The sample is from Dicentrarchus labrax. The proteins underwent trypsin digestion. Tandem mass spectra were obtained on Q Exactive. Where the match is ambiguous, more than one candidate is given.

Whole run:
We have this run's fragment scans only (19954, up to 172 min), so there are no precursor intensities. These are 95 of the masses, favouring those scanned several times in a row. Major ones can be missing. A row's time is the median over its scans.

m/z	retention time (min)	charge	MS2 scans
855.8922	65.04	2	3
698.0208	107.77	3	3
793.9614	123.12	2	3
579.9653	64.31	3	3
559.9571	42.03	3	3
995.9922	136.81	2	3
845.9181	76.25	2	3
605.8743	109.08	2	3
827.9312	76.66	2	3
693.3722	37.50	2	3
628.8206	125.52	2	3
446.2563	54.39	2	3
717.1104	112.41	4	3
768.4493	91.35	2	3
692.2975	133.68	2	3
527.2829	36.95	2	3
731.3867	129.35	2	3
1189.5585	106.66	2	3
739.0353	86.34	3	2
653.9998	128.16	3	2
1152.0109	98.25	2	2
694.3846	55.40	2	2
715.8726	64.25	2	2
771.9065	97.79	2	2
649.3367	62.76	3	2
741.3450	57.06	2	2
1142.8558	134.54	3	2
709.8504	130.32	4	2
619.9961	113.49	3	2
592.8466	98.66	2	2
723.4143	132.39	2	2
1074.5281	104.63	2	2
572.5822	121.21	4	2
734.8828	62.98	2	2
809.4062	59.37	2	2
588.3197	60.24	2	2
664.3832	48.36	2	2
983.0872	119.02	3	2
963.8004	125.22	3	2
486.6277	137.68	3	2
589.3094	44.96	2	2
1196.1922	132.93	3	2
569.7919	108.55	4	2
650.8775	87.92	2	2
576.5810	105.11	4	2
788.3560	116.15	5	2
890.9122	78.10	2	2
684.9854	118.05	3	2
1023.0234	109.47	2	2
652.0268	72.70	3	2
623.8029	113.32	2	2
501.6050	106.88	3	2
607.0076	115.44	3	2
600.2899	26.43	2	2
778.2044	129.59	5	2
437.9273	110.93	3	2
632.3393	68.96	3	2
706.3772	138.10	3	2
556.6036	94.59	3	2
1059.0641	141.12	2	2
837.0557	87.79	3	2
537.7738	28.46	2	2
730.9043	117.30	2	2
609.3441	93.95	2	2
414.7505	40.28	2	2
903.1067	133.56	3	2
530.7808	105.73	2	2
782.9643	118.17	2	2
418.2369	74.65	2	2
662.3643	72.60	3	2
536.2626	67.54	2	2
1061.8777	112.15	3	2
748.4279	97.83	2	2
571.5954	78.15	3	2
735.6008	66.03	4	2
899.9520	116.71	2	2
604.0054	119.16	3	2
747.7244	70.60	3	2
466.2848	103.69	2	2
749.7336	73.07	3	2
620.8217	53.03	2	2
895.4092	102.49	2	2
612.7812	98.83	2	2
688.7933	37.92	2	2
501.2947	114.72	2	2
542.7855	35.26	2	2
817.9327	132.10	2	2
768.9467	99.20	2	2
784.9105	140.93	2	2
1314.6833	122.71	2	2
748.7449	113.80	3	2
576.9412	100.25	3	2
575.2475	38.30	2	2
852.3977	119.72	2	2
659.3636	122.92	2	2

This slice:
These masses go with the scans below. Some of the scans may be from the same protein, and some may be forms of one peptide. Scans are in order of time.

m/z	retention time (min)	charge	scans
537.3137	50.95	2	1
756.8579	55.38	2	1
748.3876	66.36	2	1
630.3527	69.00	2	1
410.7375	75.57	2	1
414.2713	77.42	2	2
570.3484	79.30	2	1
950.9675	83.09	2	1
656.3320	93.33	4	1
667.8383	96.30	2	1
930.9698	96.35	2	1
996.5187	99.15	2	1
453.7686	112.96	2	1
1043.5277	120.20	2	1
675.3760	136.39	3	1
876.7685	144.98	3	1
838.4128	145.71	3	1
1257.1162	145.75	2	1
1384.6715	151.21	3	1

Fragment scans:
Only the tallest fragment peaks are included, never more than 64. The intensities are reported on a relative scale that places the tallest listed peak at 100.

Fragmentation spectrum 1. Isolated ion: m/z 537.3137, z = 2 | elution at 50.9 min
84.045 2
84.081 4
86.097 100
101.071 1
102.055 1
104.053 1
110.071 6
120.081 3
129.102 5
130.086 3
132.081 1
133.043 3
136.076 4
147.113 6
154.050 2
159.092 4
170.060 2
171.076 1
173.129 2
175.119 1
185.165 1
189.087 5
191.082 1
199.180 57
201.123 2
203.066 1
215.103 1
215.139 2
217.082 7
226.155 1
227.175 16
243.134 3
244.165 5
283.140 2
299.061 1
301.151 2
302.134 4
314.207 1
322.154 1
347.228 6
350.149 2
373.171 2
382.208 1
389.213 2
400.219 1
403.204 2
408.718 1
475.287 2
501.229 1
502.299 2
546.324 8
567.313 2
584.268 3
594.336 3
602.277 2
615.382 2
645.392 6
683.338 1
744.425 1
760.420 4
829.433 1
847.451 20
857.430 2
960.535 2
Annotation: L/I immonium (86.10), a(2) (199.18), y(8) (847.45), b(2) (227.18), y(5) (546.32), y(3) (347.23), y(1) (147.11), y(6) (645.39), y(1)-H2O (129.10), int. SDV (302.13), K-NH3 immonium (84.08), y(7) (760.42), y(1)-NH3 (130.09), y(4) (475.29), Q-NH3 immonium (84.05), int. SDVA (373.17), int. LS (201.12), y(9) (960.54), int. LS-CO (173.13), int. AQT (301.15), int. AQT-H2O (283.14), y(8)-H2O (829.43), int. SD (203.07), b(3) (314.21), Q immonium (101.07), int. VAQT (400.22), int. DV (215.10)
What it could be: {"LLSDVAQTVK": 0.99}
Protein: Protein disulfide-isomerase A5 (pdia5, A0A8C4E663)

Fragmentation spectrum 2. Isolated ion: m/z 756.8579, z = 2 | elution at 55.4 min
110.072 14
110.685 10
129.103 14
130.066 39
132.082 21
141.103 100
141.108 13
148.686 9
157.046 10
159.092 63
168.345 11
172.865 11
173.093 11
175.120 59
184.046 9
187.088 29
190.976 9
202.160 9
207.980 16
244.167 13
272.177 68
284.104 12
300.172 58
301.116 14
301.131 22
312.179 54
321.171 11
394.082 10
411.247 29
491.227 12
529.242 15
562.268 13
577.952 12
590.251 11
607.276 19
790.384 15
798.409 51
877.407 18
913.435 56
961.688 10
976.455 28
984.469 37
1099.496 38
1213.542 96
Annotation: y(10) (1213.54), a(2) (272.18), W immonium (159.09), y(1) (175.12), b(2) (300.17), y(7) (913.44), y(2) (312.18), y(6) (798.41), y(9) (1099.50), y(8) (984.47), y(3) (411.25), int. WN (301.13), y(10)^2 (607.28), b(4) (529.24), H immonium (110.07), int. NDA (301.12)
What it could be: {"LWNDADC[Carbamidomethyl]NLVHR": 0.99}
Protein: Asialoglycoprotein receptor-like 1 (asgrl1, A0A8C4EYC9)

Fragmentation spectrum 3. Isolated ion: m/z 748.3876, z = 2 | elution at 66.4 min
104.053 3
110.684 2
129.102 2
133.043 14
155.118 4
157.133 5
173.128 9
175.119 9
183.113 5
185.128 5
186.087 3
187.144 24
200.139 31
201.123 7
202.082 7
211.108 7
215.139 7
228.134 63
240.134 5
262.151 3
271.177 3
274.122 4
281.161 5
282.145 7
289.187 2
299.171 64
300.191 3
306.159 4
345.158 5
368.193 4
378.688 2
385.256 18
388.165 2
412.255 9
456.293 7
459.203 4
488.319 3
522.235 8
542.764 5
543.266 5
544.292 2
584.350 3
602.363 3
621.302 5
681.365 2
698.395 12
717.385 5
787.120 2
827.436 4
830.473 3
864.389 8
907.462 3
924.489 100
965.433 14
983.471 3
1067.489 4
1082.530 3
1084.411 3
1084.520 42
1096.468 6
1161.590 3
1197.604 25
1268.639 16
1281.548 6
Annotation: y(8) (924.49), b(3) (299.17), b(2) (228.13), y(9) (1084.52), a(2) (200.14), y(10) (1197.60), y(3) (385.26), y(11) (1268.64), C(cam) immonium (133.04), y(6) (698.40), y(1) (175.12), b(4) (412.26), y(4) (456.29), b(3)-NH3 (282.15), b(2)-NH3 (211.11), y(9)^2 isotope (543.27), int. LA-CO (157.13), b(3)-H2O (281.16), y(9)^2 (542.76), int. ALC[Carbamidomethyl] (345.16), int. LA (185.13), y(7) (827.44), y(9)-NH3 (1067.49), int. LC[Carbamidomethyl] (274.12), a(3) (271.18), y(8)-NH3 (907.46), y(5) (584.35), y(6)-NH3 (681.37)
What it could be: {"NLALC[Carbamidomethyl]PENQAPLR": 0.99}
Protein: Junction plakoglobin a (jupa, A0A8C4IMN9)
Further peaks fit a co-eluting peptide: TLGQMTDQVSEMR, 2+, precursor 748.35. Ions: b(2) (215.14), y(2) (306.16), y(4) (522.24), y(5) (621.30), y(7) (864.39), y(8) (965.43), y(9) (1096.47), y(11) (1281.55)

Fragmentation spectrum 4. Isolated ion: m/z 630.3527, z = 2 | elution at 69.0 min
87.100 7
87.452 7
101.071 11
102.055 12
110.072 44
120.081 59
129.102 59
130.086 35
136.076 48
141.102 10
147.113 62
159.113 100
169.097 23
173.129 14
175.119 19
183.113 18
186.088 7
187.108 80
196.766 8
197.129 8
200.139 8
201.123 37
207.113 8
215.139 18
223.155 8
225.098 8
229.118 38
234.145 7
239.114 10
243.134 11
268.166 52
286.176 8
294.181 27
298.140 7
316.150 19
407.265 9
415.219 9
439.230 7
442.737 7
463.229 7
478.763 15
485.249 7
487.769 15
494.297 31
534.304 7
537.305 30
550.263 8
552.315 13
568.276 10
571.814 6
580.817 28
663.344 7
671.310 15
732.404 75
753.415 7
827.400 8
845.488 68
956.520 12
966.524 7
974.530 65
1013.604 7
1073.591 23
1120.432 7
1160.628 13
Annotation: a(2) (159.11), b(2) (187.11), y(6) (732.40), y(7) (845.49), y(8) (974.53), y(1) (147.11), y(1)-H2O (129.10), F immonium (120.08), b(3)-H2O (268.17), H immonium (110.07), int. VE (229.12), int. SL (201.12), y(1)-NH3 (130.09), y(4) (494.30), y(9)^2 (537.31), y(10)^2 (580.82), y(2) (294.18), b(2)-H2O (169.10), y(9) (1073.59), int. SVE (316.15), int. SL-H2O (183.11), int. LT (215.14), y(8)^2 (487.77), y(8)-H2O^2 (478.76), int. SL-CO (173.13), y(10) (1160.63), y(8)-H2O (956.52), E immonium (102.06), int. EL (243.13), int. TH (239.11), y(3) (407.27), b(4) (415.22), b(3) (286.18), int. HS (225.10), int. LT-H2O (197.13), int. LTHS (439.23), b(9) (966.52), int. SVE-H2O (298.14), int. HSLF (485.25), y(10)-H2O^2 (571.81)
What it could be: {"VSVELTHSLFK": 0.99}
Protein: Junction plakoglobin a (jupa, A0A8C4IMN9)

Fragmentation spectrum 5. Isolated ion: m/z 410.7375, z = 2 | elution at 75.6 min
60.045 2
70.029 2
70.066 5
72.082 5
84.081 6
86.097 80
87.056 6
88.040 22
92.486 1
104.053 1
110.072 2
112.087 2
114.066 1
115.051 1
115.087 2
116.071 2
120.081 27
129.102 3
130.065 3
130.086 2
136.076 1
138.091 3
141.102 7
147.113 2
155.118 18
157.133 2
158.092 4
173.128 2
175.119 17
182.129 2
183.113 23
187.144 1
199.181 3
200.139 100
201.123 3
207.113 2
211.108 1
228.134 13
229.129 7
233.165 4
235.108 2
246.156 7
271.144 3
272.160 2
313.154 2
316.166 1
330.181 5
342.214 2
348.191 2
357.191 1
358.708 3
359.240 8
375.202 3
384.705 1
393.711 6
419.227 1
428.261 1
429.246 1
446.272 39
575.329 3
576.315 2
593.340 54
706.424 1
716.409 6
Annotation: a(2) (200.14), L/I immonium (86.10), y(5) (593.34), y(4) (446.27), F immonium (120.08), int. SL-H2O (183.11), y(1) (175.12), b(2) (228.13), y(3) (359.24), y(2)-NH3 (229.13), y(2) (246.16), a(1) (87.06), int. LFS-H2O (330.18), y(1)-NH3 (158.09), b(3) (375.20), int. SL (201.12), int. LFS (348.19), y(3)-NH3 (342.21), int. FS (235.11), y(5)-NH3 (576.32), int. FS-CO (207.11), int. SL-CO (173.13), int. SLA (272.16), R-NH3 immonium (112.09), S immonium (60.05), b(2)-NH3 (211.11), y(4)-H2O (428.26), y(6) (706.42), b(3)-H2O (357.19), y(4)-NH3 (429.25), int. FSLA (419.23)
What it could be: {"NLFSLAR": 0.99}
Protein: vesicle-fusing ATPase (vps4b, A0A8C4EU96)

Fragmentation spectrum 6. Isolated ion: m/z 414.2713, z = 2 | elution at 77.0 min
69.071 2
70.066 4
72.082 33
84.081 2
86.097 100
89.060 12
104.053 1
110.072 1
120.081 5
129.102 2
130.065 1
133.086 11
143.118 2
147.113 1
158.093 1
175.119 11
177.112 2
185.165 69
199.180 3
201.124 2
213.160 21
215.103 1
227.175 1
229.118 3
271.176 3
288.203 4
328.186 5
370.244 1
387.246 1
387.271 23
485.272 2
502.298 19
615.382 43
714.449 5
Annotation: L/I immonium (86.10), a(2) (185.17), y(5) (615.38), V immonium (72.08), y(3) (387.27), b(2) (213.16), y(4) (502.30), y(1) (175.12), int. VID (328.19), y(6) (714.45), y(2) (288.20), y(2)-NH3 (271.18), int. ID (229.12), y(4)-NH3 (485.27), int. ID-CO (201.12), int. DV (215.10), y(1)-NH3 (158.09), y(3)-NH3 (370.24)
What it could be: {"LVIDVIR": 0.95}
Protein: Structural maintenance of chromosomes protein (A0A8C4HSG1)

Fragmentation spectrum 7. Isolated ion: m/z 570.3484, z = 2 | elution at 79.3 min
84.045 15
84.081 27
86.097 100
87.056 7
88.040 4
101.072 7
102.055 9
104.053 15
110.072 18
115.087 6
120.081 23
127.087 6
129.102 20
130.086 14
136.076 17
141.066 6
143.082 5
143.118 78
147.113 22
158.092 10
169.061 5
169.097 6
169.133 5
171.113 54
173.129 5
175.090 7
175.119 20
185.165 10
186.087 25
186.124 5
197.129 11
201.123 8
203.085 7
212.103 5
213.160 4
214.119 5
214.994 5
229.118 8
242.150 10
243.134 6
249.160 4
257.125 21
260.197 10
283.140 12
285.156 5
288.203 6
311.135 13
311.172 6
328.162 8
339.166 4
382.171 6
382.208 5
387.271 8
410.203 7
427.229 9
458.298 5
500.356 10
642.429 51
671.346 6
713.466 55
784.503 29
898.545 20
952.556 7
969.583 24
Annotation: L/I immonium (86.10), a(2) (143.12), y(7) (713.47), b(2) (171.11), y(6) (642.43), y(8) (784.50), int. AN (186.09), y(10) (969.58), int. ANA (257.13), y(1) (175.12), y(9) (898.55), b(3) (242.15), int. LV-CO (185.17), y(4) (500.36), y(1)-NH3 (158.09), b(5) (427.23), int. ANAA (328.16), y(3) (387.27), y(10)-NH3 (952.56), N immonium (87.06), b(5)-NH3 (410.20), y(2) (288.20), int. AA-CO (115.09), int. VAN (285.16), int. AAA (214.12), int. AA (143.08), b(4)-NH3 (339.17), int. LV (213.16)
What it could be: {"AVANAAAALVLR": 0.99}
Protein: Talin 1 (A0A8C4IDA6)

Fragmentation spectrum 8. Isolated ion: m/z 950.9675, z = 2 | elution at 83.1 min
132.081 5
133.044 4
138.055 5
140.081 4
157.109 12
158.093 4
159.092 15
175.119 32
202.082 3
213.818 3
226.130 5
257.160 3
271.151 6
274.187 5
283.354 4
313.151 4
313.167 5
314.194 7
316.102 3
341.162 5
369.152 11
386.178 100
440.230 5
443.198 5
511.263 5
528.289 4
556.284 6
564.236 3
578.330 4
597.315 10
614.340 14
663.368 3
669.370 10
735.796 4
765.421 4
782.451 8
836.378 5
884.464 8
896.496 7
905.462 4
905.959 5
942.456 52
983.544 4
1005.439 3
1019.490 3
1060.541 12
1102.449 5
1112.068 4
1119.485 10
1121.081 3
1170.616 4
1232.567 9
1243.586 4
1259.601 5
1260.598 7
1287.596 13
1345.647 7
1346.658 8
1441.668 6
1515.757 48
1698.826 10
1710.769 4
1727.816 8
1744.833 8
Annotation: b(3) (386.18), p-NH3^2 (942.46), y(13) (1515.76), y(1) (175.12), W immonium (159.09), y(5) (614.34), b(11) (1287.60), y(1)-H2O (157.11), b(3)-NH3 (369.15), b(6) (669.37), y(5)-NH3 (597.32), y(9) (1119.49), y(10) (1232.57), y(11) isotope (1346.66), y(15) (1744.83), b(7) (782.45), a(11) isotope (1260.60), b(8) (896.50), y(11) (1345.65), b(5) (556.28), b(2) (271.15), b(13) (1441.67), a(11) (1259.60), int. PGW (341.16), y(2) (274.19), b(4) (443.20), y(9)-NH3 (1102.45), int. PGWV (440.23), y(1)-NH3 (158.09), b(7)-NH3 (765.42), C(cam) immonium (133.04), a(5) (528.29), y(8) (1005.44), y(2)-NH3 (257.16)
What it could be: {"RNDGILLNAC[Carbamidomethyl]C[Carbamidomethyl]PGWVR": 0.99}
Protein: carbonyl reductase (NADPH) (cbr1, A0A1L2DSA5)

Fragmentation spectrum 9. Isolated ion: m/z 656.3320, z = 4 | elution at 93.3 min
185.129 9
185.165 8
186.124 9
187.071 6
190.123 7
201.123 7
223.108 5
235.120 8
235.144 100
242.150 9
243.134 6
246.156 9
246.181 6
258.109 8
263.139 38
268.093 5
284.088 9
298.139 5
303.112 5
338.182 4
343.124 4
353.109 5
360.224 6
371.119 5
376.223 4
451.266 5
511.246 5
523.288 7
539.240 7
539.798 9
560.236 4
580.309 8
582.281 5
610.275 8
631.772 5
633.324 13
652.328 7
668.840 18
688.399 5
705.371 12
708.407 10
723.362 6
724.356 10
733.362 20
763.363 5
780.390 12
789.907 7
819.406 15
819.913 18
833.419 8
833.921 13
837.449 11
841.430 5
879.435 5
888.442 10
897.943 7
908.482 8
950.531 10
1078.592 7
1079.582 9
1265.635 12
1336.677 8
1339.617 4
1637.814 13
Annotation: a(2) (235.14), b(2) (263.14), y(14)^2 isotope (819.91), y(14)^2 (819.41), y(14) (1637.81), y(6) (780.39), int. LAG (242.15), y(9)^2 (539.80), y(7) (908.48), y(9) (1078.59), y(4) (523.29), y(5) (652.33), y(2) (246.18), y(3) (360.22), y(15)-NH3^2 (879.44), int. GMN (303.11), y(6)-NH3 (763.36), int. PAE (298.14), int. PAEFD (560.24), b(3) (376.22)
What it could be: {"YVLAGMNVHPAEFDGLKQEYNVK": 0.90}
Protein: Protein disulfide-isomerase A5 (pdia5, A0A8C4E663)

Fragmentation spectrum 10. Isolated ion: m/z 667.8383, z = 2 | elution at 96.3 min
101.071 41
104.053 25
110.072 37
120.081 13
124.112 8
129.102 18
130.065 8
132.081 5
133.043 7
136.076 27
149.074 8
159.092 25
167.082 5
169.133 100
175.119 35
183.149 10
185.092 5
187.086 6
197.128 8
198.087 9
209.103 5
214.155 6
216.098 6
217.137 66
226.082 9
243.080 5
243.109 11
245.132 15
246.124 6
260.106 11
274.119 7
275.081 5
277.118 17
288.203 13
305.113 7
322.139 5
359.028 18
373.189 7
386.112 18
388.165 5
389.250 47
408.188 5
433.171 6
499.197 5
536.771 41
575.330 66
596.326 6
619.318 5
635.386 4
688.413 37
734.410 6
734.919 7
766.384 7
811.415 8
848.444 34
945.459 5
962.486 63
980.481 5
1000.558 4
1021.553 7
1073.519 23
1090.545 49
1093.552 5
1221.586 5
Annotation: y(4) (575.33), a(2) (217.14), y(7) (962.49), y(8) (1090.55), y(3) (389.25), Q immonium (101.07), y(8)-H2O^2 (536.77), y(5) (688.41), y(1) (175.12), y(6) (848.44), M immonium (104.05), W immonium (159.09), y(8)-NH3 (1073.52), b(2) (245.13), y(2) (288.20), int. MQ (260.11), int. QN (243.11), b(3) (373.19), C(cam) immonium (133.04), y(7)-NH3 (945.46), int. NC[Carbamidomethyl] (275.08), int. NC[Carbamidomethyl]L (388.17), y(9) (1221.59)
What it could be: {"LMQNC[Carbamidomethyl]LWTLR": 0.99}
Protein: Junction plakoglobin a (jupa, A0A8C4IMN9)

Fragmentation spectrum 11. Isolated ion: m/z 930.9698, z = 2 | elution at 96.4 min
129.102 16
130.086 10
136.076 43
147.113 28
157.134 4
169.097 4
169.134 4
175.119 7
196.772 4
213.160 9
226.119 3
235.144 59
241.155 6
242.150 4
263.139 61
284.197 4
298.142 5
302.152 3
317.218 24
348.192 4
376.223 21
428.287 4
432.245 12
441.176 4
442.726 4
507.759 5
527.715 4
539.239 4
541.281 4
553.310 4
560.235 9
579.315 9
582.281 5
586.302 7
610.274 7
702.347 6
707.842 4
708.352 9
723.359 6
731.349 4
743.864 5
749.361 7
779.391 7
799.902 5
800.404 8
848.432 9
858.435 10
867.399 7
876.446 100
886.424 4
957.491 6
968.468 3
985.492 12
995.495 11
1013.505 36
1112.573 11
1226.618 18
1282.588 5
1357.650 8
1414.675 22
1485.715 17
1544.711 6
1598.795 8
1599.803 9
Against scan 9, this peptide measures about 761.37 Da lighter. Recurring here: scan 9's b(2) and b(3). Moved by the same mass: that scan's y(7) to 147.11 (y(1) here), y(9) to 317.22 (y(3) here), y(14) to 876.45 (y(8) here).
Annotation: y(8) (876.45), b(2) (263.14), a(2) (235.14), Y immonium (136.08), y(9) (1013.51), y(1) (147.11), y(3) (317.22), y(13) (1414.68), b(3) (376.22), y(11) (1226.62), y(14) (1485.72), y(1)-H2O (129.10), y(4) (432.25), b(9) (985.49), y(9)-H2O (995.50), y(10) (1112.57), y(1)-NH3 (130.09), y(8)-H2O (858.44), int. PAEFD (560.24), y(5) (579.32), int. VL (213.16), y(15) isotope (1599.80), b(8) (848.43), y(6) (708.35), y(15)^2 isotope (800.40), y(12) (1357.65), y(15) (1598.80), b(7) (749.36), y(7) (779.39), a(9) (957.49), b(14) (1544.71), y(15)^2 (799.90), int. PAE (298.14), int. LAG (242.15), int. VLA (284.20), int. PA (169.10), b(7)-H2O (731.35), y(13)^2 (707.84), b(9)-NH3 (968.47)
What it could be: {"YVLAGMNVHPAEFDGLK": 0.99}
Protein: Protein disulfide-isomerase A5 (pdia5, A0A8C4E663)

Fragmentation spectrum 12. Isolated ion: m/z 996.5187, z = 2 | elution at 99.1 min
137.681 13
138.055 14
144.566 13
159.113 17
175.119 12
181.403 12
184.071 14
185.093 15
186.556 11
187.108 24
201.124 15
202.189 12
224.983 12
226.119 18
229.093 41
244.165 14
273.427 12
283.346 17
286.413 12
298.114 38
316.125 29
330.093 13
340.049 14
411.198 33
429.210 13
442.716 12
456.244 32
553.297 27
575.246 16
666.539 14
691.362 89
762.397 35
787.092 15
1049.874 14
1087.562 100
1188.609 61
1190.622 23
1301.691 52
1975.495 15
Annotation: y(11) (1087.56), y(7) (691.36), y(12) (1188.61), b(2) (229.09), b(3)-H2O (298.11), y(8) (762.40), b(4)-H2O (411.20), b(3) (316.13), b(5)-NH3 (575.25), int. SL (201.12), b(4) (429.21)
What it could be: {"NNSLYVLTPDIAPTASTSK": 0.90}
Protein: Fas (TNFRSF6) associated factor 1 (faf1, A0A8C4IUN4)

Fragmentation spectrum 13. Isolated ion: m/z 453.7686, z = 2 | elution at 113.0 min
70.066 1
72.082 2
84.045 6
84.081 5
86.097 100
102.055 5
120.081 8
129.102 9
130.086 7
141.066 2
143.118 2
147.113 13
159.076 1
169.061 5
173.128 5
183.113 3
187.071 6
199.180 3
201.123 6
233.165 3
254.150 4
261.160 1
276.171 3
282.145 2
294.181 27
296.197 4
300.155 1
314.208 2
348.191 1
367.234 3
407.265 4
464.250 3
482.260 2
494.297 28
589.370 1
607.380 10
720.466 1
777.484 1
Annotation: L/I immonium (86.10), y(4) (494.30), y(2) (294.18), y(1) (147.11), y(5) (607.38), y(1)-H2O (129.10), F immonium (120.08), y(1)-NH3 (130.09), E-H2O immonium (84.05), int. LS (201.12), b(2) (187.07), b(2)-H2O (169.06), K-NH3 immonium (84.08), a(1) (102.06), int. LS-CO (173.13), y(3) (407.27), int. LLS-H2O (296.20), y(2)-H2O (276.17), int. LS-H2O (183.11), int. IF-CO (233.17), b(3)-H2O (282.15), int. LLS (314.21), b(5)-H2O (482.26), y(7) (777.48), int. IF (261.16), y(5)-H2O (589.37), a(2) (159.08), b(3) (300.16), int. SIF (348.19), y(6) (720.47)
What it could be: {"EGLLSIFK": 0.99}
Protein: Junction plakoglobin a (jupa, A0A8C4IMN9)

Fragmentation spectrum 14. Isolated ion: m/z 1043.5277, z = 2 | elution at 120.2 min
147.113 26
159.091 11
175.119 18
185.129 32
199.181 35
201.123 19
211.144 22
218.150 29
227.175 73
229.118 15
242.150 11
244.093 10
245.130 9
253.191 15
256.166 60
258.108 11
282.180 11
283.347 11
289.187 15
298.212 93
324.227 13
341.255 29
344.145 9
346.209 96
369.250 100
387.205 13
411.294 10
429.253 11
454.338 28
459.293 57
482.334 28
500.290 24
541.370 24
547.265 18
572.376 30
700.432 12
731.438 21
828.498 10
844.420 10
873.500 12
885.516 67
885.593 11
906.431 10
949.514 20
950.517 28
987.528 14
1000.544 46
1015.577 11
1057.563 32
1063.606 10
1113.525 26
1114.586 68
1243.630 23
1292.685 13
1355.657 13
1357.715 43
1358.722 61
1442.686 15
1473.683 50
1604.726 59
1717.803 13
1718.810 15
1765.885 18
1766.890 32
Annotation: b(4) (369.25), y(4) (346.21), b(3) (298.21), b(2) (227.18), y(12) (1114.59), y(9) (885.52), int. LAA (256.17), y(16) (1604.73), y(5) (459.29), y(15) (1473.68), y(10) (1000.54), a(2) (199.18), y(11) (1057.56), int. LA (185.13), y(6) (572.38), y(2) (218.15), a(4) (341.26), b(5) (482.33), a(5) (454.34), y(1) (147.11), y(13) (1243.63), y(2)-NH3 (201.12), y(3) (289.19), y(17) isotope (1718.81), int. AALM (387.21), y(17) (1717.80), y(7) (700.43), int. QL (242.15), y(8) (828.50), int. EGG (244.09), int. LM (245.13)
What it could be: {"LLAALMDDEGGN[Deamidated]GQQLLGAAK": 0.99}
Protein: Talin 1 (A0A8C4IDA6)

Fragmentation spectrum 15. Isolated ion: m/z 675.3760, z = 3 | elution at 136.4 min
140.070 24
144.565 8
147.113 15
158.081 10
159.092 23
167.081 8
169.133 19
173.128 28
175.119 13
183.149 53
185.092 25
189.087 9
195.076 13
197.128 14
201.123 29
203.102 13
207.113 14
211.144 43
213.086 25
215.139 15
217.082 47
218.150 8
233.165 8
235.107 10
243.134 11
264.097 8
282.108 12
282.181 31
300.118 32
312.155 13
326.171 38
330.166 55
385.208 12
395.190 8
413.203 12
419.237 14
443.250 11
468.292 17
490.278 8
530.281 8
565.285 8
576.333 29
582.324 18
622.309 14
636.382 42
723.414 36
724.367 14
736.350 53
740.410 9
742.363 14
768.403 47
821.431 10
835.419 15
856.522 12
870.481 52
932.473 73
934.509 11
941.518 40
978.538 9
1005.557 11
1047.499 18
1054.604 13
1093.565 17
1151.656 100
Annotation: y(11) (1151.66), int. LSE (330.17), y(8) (870.48), y(6) (636.38), y(9) (941.52), y(7) (723.41), b(3)-H2O (300.12), int. PLA (282.18), y(11)^2 (576.33), y(2)-NH3 (201.12), b(2)-H2O (213.09), y(4) (468.29), y(1) (147.11), b(7)-H2O (742.36), int. PAHL (419.24), int. LSE-H2O (312.16), a(2) (203.10), y(10) (1054.60), b(4)-H2O (413.20), int. LSEL (443.25), y(2) (218.15), int. PAHLA (490.28)
What it could be: {"ETSLSELLPLAFSPAHLAK": 0.99}
Protein: Cytidine deaminase (zgc:103586, A0A8P4G6U8)
Further peaks fit a co-eluting peptide: KGPADIWPLDPVNGGWFR, 3+, precursor 675.68. Ions: y(1) (175.12), y(4) (565.29), b(6) (582.32), y(5) (622.31), y(6) (736.35), b(7) (768.40), y(7) (835.42), y(8) (932.47), b(9) (978.54), y(9) (1047.50), b(10) (1093.57)

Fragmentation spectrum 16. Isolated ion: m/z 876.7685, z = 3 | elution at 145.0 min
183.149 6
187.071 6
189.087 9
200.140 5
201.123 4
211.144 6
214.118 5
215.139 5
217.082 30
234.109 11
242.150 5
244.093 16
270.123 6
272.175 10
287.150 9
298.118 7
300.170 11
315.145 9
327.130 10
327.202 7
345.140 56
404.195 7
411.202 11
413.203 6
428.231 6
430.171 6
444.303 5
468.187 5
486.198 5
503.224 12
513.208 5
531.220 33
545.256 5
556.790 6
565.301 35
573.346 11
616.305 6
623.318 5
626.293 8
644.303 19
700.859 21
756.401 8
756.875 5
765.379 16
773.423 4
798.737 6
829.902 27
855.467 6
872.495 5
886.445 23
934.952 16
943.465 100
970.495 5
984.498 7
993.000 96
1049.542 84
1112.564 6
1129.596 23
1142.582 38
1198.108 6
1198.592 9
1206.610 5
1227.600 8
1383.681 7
Annotation: y(16)^2 (943.47), y(17)^2 (993.00), y(18)^2 (1049.54), b(3) (345.14), y(19)^2 (1142.58), y(9)^2 (565.30), b(4) (531.22), b(2) (217.08), y(14)^2 (829.90), y(15)^2 (886.45), y(9) (1129.60), y(12)^2 (700.86), b(5) (644.30), y(16)-NH3^2 (934.95), y(13)^2 (765.38), int. DQ (244.09), a(4) (503.22), int. WL (300.17), y(4) (573.35), b(3)-H2O (327.13), int. WL-CO (272.18), int. QW-CO (287.15), int. QW (315.15), a(2) (189.09), y(6)-NH3 (756.40), b(21)^2 (1227.60), b(5)-H2O (626.29), y(12)-NH3 (1383.68), int. LVN (327.20), y(20)-NH3^2 (1198.11), int. EG (187.07), y(9)-NH3 (1112.56), int. DQW (430.17), y(7)-NH3 (855.47), a(5) (616.31), int. QWL (428.23), y(9)-NH3^2 (556.79), b(8) (970.50), y(3) (444.30), y(20)^2 (1206.61), int. VN (214.12), b(4)-H2O (513.21), y(7) (872.50), y(13)-NH3^2 (756.88), y(6) (773.42)
What it could be: {"TDQWLVNLEEGVDQEVAEELRR": 0.99}
Protein: Gamma-glutamyltransferase YwrD (LOC127350646, A0A8C4EJ65)

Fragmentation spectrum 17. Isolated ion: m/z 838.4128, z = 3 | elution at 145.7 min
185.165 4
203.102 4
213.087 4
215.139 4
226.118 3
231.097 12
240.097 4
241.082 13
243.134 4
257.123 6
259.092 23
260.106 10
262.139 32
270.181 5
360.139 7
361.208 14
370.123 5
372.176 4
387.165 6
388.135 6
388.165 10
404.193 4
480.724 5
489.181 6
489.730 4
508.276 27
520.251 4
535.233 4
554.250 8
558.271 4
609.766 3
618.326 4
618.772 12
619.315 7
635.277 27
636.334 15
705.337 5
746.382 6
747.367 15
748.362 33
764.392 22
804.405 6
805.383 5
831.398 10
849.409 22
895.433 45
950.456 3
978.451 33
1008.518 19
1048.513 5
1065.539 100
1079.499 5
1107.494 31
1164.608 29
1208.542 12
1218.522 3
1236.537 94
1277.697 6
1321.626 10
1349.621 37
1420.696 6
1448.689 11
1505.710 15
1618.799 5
Annotation: y(9) (1065.54), b(10) (1236.54), y(7) (895.43), b(11) (1349.62), b(6) (748.36), b(8) (978.45), y(2) (262.14), b(9) (1107.49), y(10) (1164.61), b(5) (635.28), y(4) (508.28), int. EE (259.09), y(6) (764.39), b(7) (849.41), y(8) (1008.52), y(5) (636.33), b(13) (1505.71), y(6)-NH3 (747.37), y(3) (361.21), int. EE-H2O (241.08), b(10)^2 (618.77), a(10) (1208.54), int. TE (231.10), b(12) (1448.69), a(11) (1321.63), b(7)-H2O (831.40), int. MQQ (388.17), int. MQ (260.11), b(9)^2 (554.25), int. TEE (360.14), y(11) (1277.70), a(12) (1420.70), y(6)-H2O (746.38), int. QQ (257.12), int. TEEE (489.18), int. EEE (388.14), y(9)-NH3 (1048.51), int. EEE-H2O (370.12), int. LVG (270.18), b(14) (1618.80), a(9) (1079.50), b(8)-H2O^2 (480.72), b(8)^2 (489.73), int. MQQF (535.23), y(5)-H2O (618.33), int. TE-H2O (213.09), int. IT (215.14), int. EL (243.13), b(4) (520.25), int. TE-CO (203.10), int. EEL (372.18), int. QQF (404.19), b(10)-H2O (1218.52), b(10)-H2O^2 (609.77), a(8) (950.46)
What it could be: {"FRSEDITEEELVGLMQQFVDK": 0.99}
Protein: carbonyl reductase (NADPH) (cbr1, A0A1L2DSA5)

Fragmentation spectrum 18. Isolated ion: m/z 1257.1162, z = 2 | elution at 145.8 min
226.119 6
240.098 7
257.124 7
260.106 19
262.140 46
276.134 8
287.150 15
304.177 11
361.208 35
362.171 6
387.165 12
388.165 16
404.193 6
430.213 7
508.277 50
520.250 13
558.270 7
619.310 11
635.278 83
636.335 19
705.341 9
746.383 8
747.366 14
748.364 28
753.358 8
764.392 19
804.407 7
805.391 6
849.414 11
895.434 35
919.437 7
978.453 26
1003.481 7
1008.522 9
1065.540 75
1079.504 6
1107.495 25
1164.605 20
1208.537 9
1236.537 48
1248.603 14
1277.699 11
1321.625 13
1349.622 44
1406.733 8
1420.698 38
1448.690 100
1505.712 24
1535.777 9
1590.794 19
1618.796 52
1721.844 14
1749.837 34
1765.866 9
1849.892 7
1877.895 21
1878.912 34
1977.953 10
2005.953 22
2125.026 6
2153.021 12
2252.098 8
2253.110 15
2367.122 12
The same neutral mass as scan 17, at another charge and at about the same time. The peaks in common include scan 17's y(4), y(5), y(6), y(7), y(8), y(9), y(10) and y(11).
Annotation: b(12) (1448.69), b(5) (635.28), y(9) (1065.54), b(14) (1618.80), y(4) (508.28), b(10) (1236.54), y(2) (262.14), b(11) (1349.62), a(12) (1420.70), y(3) (361.21), y(7) (895.43), b(16) isotope (1878.91), b(15) (1749.84), b(6) (748.36), b(8) (978.45), b(9) (1107.50), b(13) (1505.71), b(17) (2005.95), b(16) (1877.90), y(10) (1164.61), y(6) (764.39), a(14) (1590.79), y(5) (636.34), int. MQ (260.11), int. MQQ (388.17), b(19) isotope (2253.11), b(2)-NH3 (287.15), p-NH3^2 (1248.60), y(6)-NH3 (747.37), a(15) (1721.84), b(4) (520.25), a(11) (1321.63), b(18) (2153.02), b(20) (2367.12), y(5)-NH3 (619.31), b(7) (849.41), y(11) (1277.70), b(2) (304.18), a(17) (1977.95), y(8) (1008.52), a(10) (1208.54), y(13) (1535.78), y(15) (1765.87), y(12) (1406.73), int. QF (276.13), b(19) (2252.10), b(13)^2 (753.36), y(6)-H2O (746.38), a(16) (1849.89), int. GLMQ (430.21), int. QQ (257.12), b(17)^2 (1003.48), a(9) (1079.50), a(18) (2125.03), int. QQF (404.19), int. FVD (362.17)
What it could be: {"FRSEDITEEELVGLMQQFVDK": 0.99}
Protein: carbonyl reductase (NADPH) (cbr1, A0A1L2DSA5)

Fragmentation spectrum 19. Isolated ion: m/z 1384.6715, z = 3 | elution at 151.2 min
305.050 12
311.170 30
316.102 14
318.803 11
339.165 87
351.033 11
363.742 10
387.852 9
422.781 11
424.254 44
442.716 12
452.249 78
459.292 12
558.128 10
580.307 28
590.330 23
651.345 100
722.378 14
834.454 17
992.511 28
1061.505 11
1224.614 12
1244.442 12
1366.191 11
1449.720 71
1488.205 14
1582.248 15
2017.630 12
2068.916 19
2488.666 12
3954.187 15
Annotation: b(6) (651.35), b(3) (339.17), b(4) (452.25), y(12) (1449.72), a(4) (424.25), a(3) (311.17), b(10) (992.51), b(5) (580.31), y(5) (590.33), y(7) (834.45), y(27)^2 (1488.21), b(7) (722.38), y(4) (459.29), y(10) (1224.61)
What it could be: {"[Gln->pyro-Glu]-QNLLQAAGNVGQASGELLSHIGETDTDPQFQDMLMQLAK": 0.90}
Protein: Talin 1 (A0A8C4IDA6)

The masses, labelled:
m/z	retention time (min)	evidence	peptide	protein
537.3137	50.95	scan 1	LLSDVAQTVK	pdia5
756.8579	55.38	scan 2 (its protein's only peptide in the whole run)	LWNDADC[Carbamidomethyl]NLVHR	asgrl1 (rests on one peptide)
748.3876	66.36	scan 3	NLALC[Carbamidomethyl]PENQAPLR	jupa
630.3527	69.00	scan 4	VSVELTHSLFK	jupa
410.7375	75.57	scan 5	NLFSLAR	vps4b
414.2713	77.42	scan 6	LVIDVIR	Structural maintenance of chromosomes protein (A0A8C4HSG1)
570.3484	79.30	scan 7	AVANAAAALVLR	Talin 1 (A0A8C4IDA6)
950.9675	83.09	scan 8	RNDGILLNAC[Carbamidomethyl]C[Carbamidomethyl]PGWVR	cbr1
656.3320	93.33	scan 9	YVLAGMNVHPAEFDGLKQEYNVK	pdia5
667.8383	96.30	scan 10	LMQNC[Carbamidomethyl]LWTLR	jupa
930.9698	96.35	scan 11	YVLAGMNVHPAEFDGLK	pdia5
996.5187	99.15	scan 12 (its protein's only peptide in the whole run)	NNSLYVLTPDIAPTASTSK	faf1 (rests on one peptide)
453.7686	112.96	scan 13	EGLLSIFK	jupa
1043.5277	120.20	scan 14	LLAALMDDEGGN[Deamidated]GQQLLGAAK	Talin 1 (A0A8C4IDA6)
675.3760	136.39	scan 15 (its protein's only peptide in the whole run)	ETSLSELLPLAFSPAHLAK	Cytidine deaminase (A0A8P4G6U8) (rests on one peptide)
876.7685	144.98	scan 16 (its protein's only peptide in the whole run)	TDQWLVNLEEGVDQEVAEELRR	Gamma-glutamyltransferase YwrD (A0A8C4EJ65) (rests on one peptide)
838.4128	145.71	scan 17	FRSEDITEEELVGLMQQFVDK	cbr1
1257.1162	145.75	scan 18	FRSEDITEEELVGLMQQFVDK	cbr1
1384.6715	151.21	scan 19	[Gln->pyro-Glu]-QNLLQAAGNVGQASGELLSHIGETDTDPQFQDMLMQLAK	Talin 1 (A0A8C4IDA6)

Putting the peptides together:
- Scans 1, 9 and 11: 3 peptides of Protein disulfide-isomerase A5 (pdia5, A0A8C4E663). These scans cover residues 74-83 and 211-233 of its 528 residues.
- Scans 3, 4, 10 and 13: 4 peptides of Junction plakoglobin a (jupa, A0A8C4IMN9). These scans cover residues 212-219, 363-372, 502-514 and 658-668 of its 739 residues.
- Scans 7, 14 and 19: 3 peptides of Talin 1 (A0A8C4IDA6). These scans cover residues 619-639 and 661-711 of its 2567 residues.
- Scans 8, 17 and 18: 2 peptides of carbonyl reductase (NADPH) (cbr1, A0A1L2DSA5). These scans cover residues 156-176 and 215-230 of its 275 residues.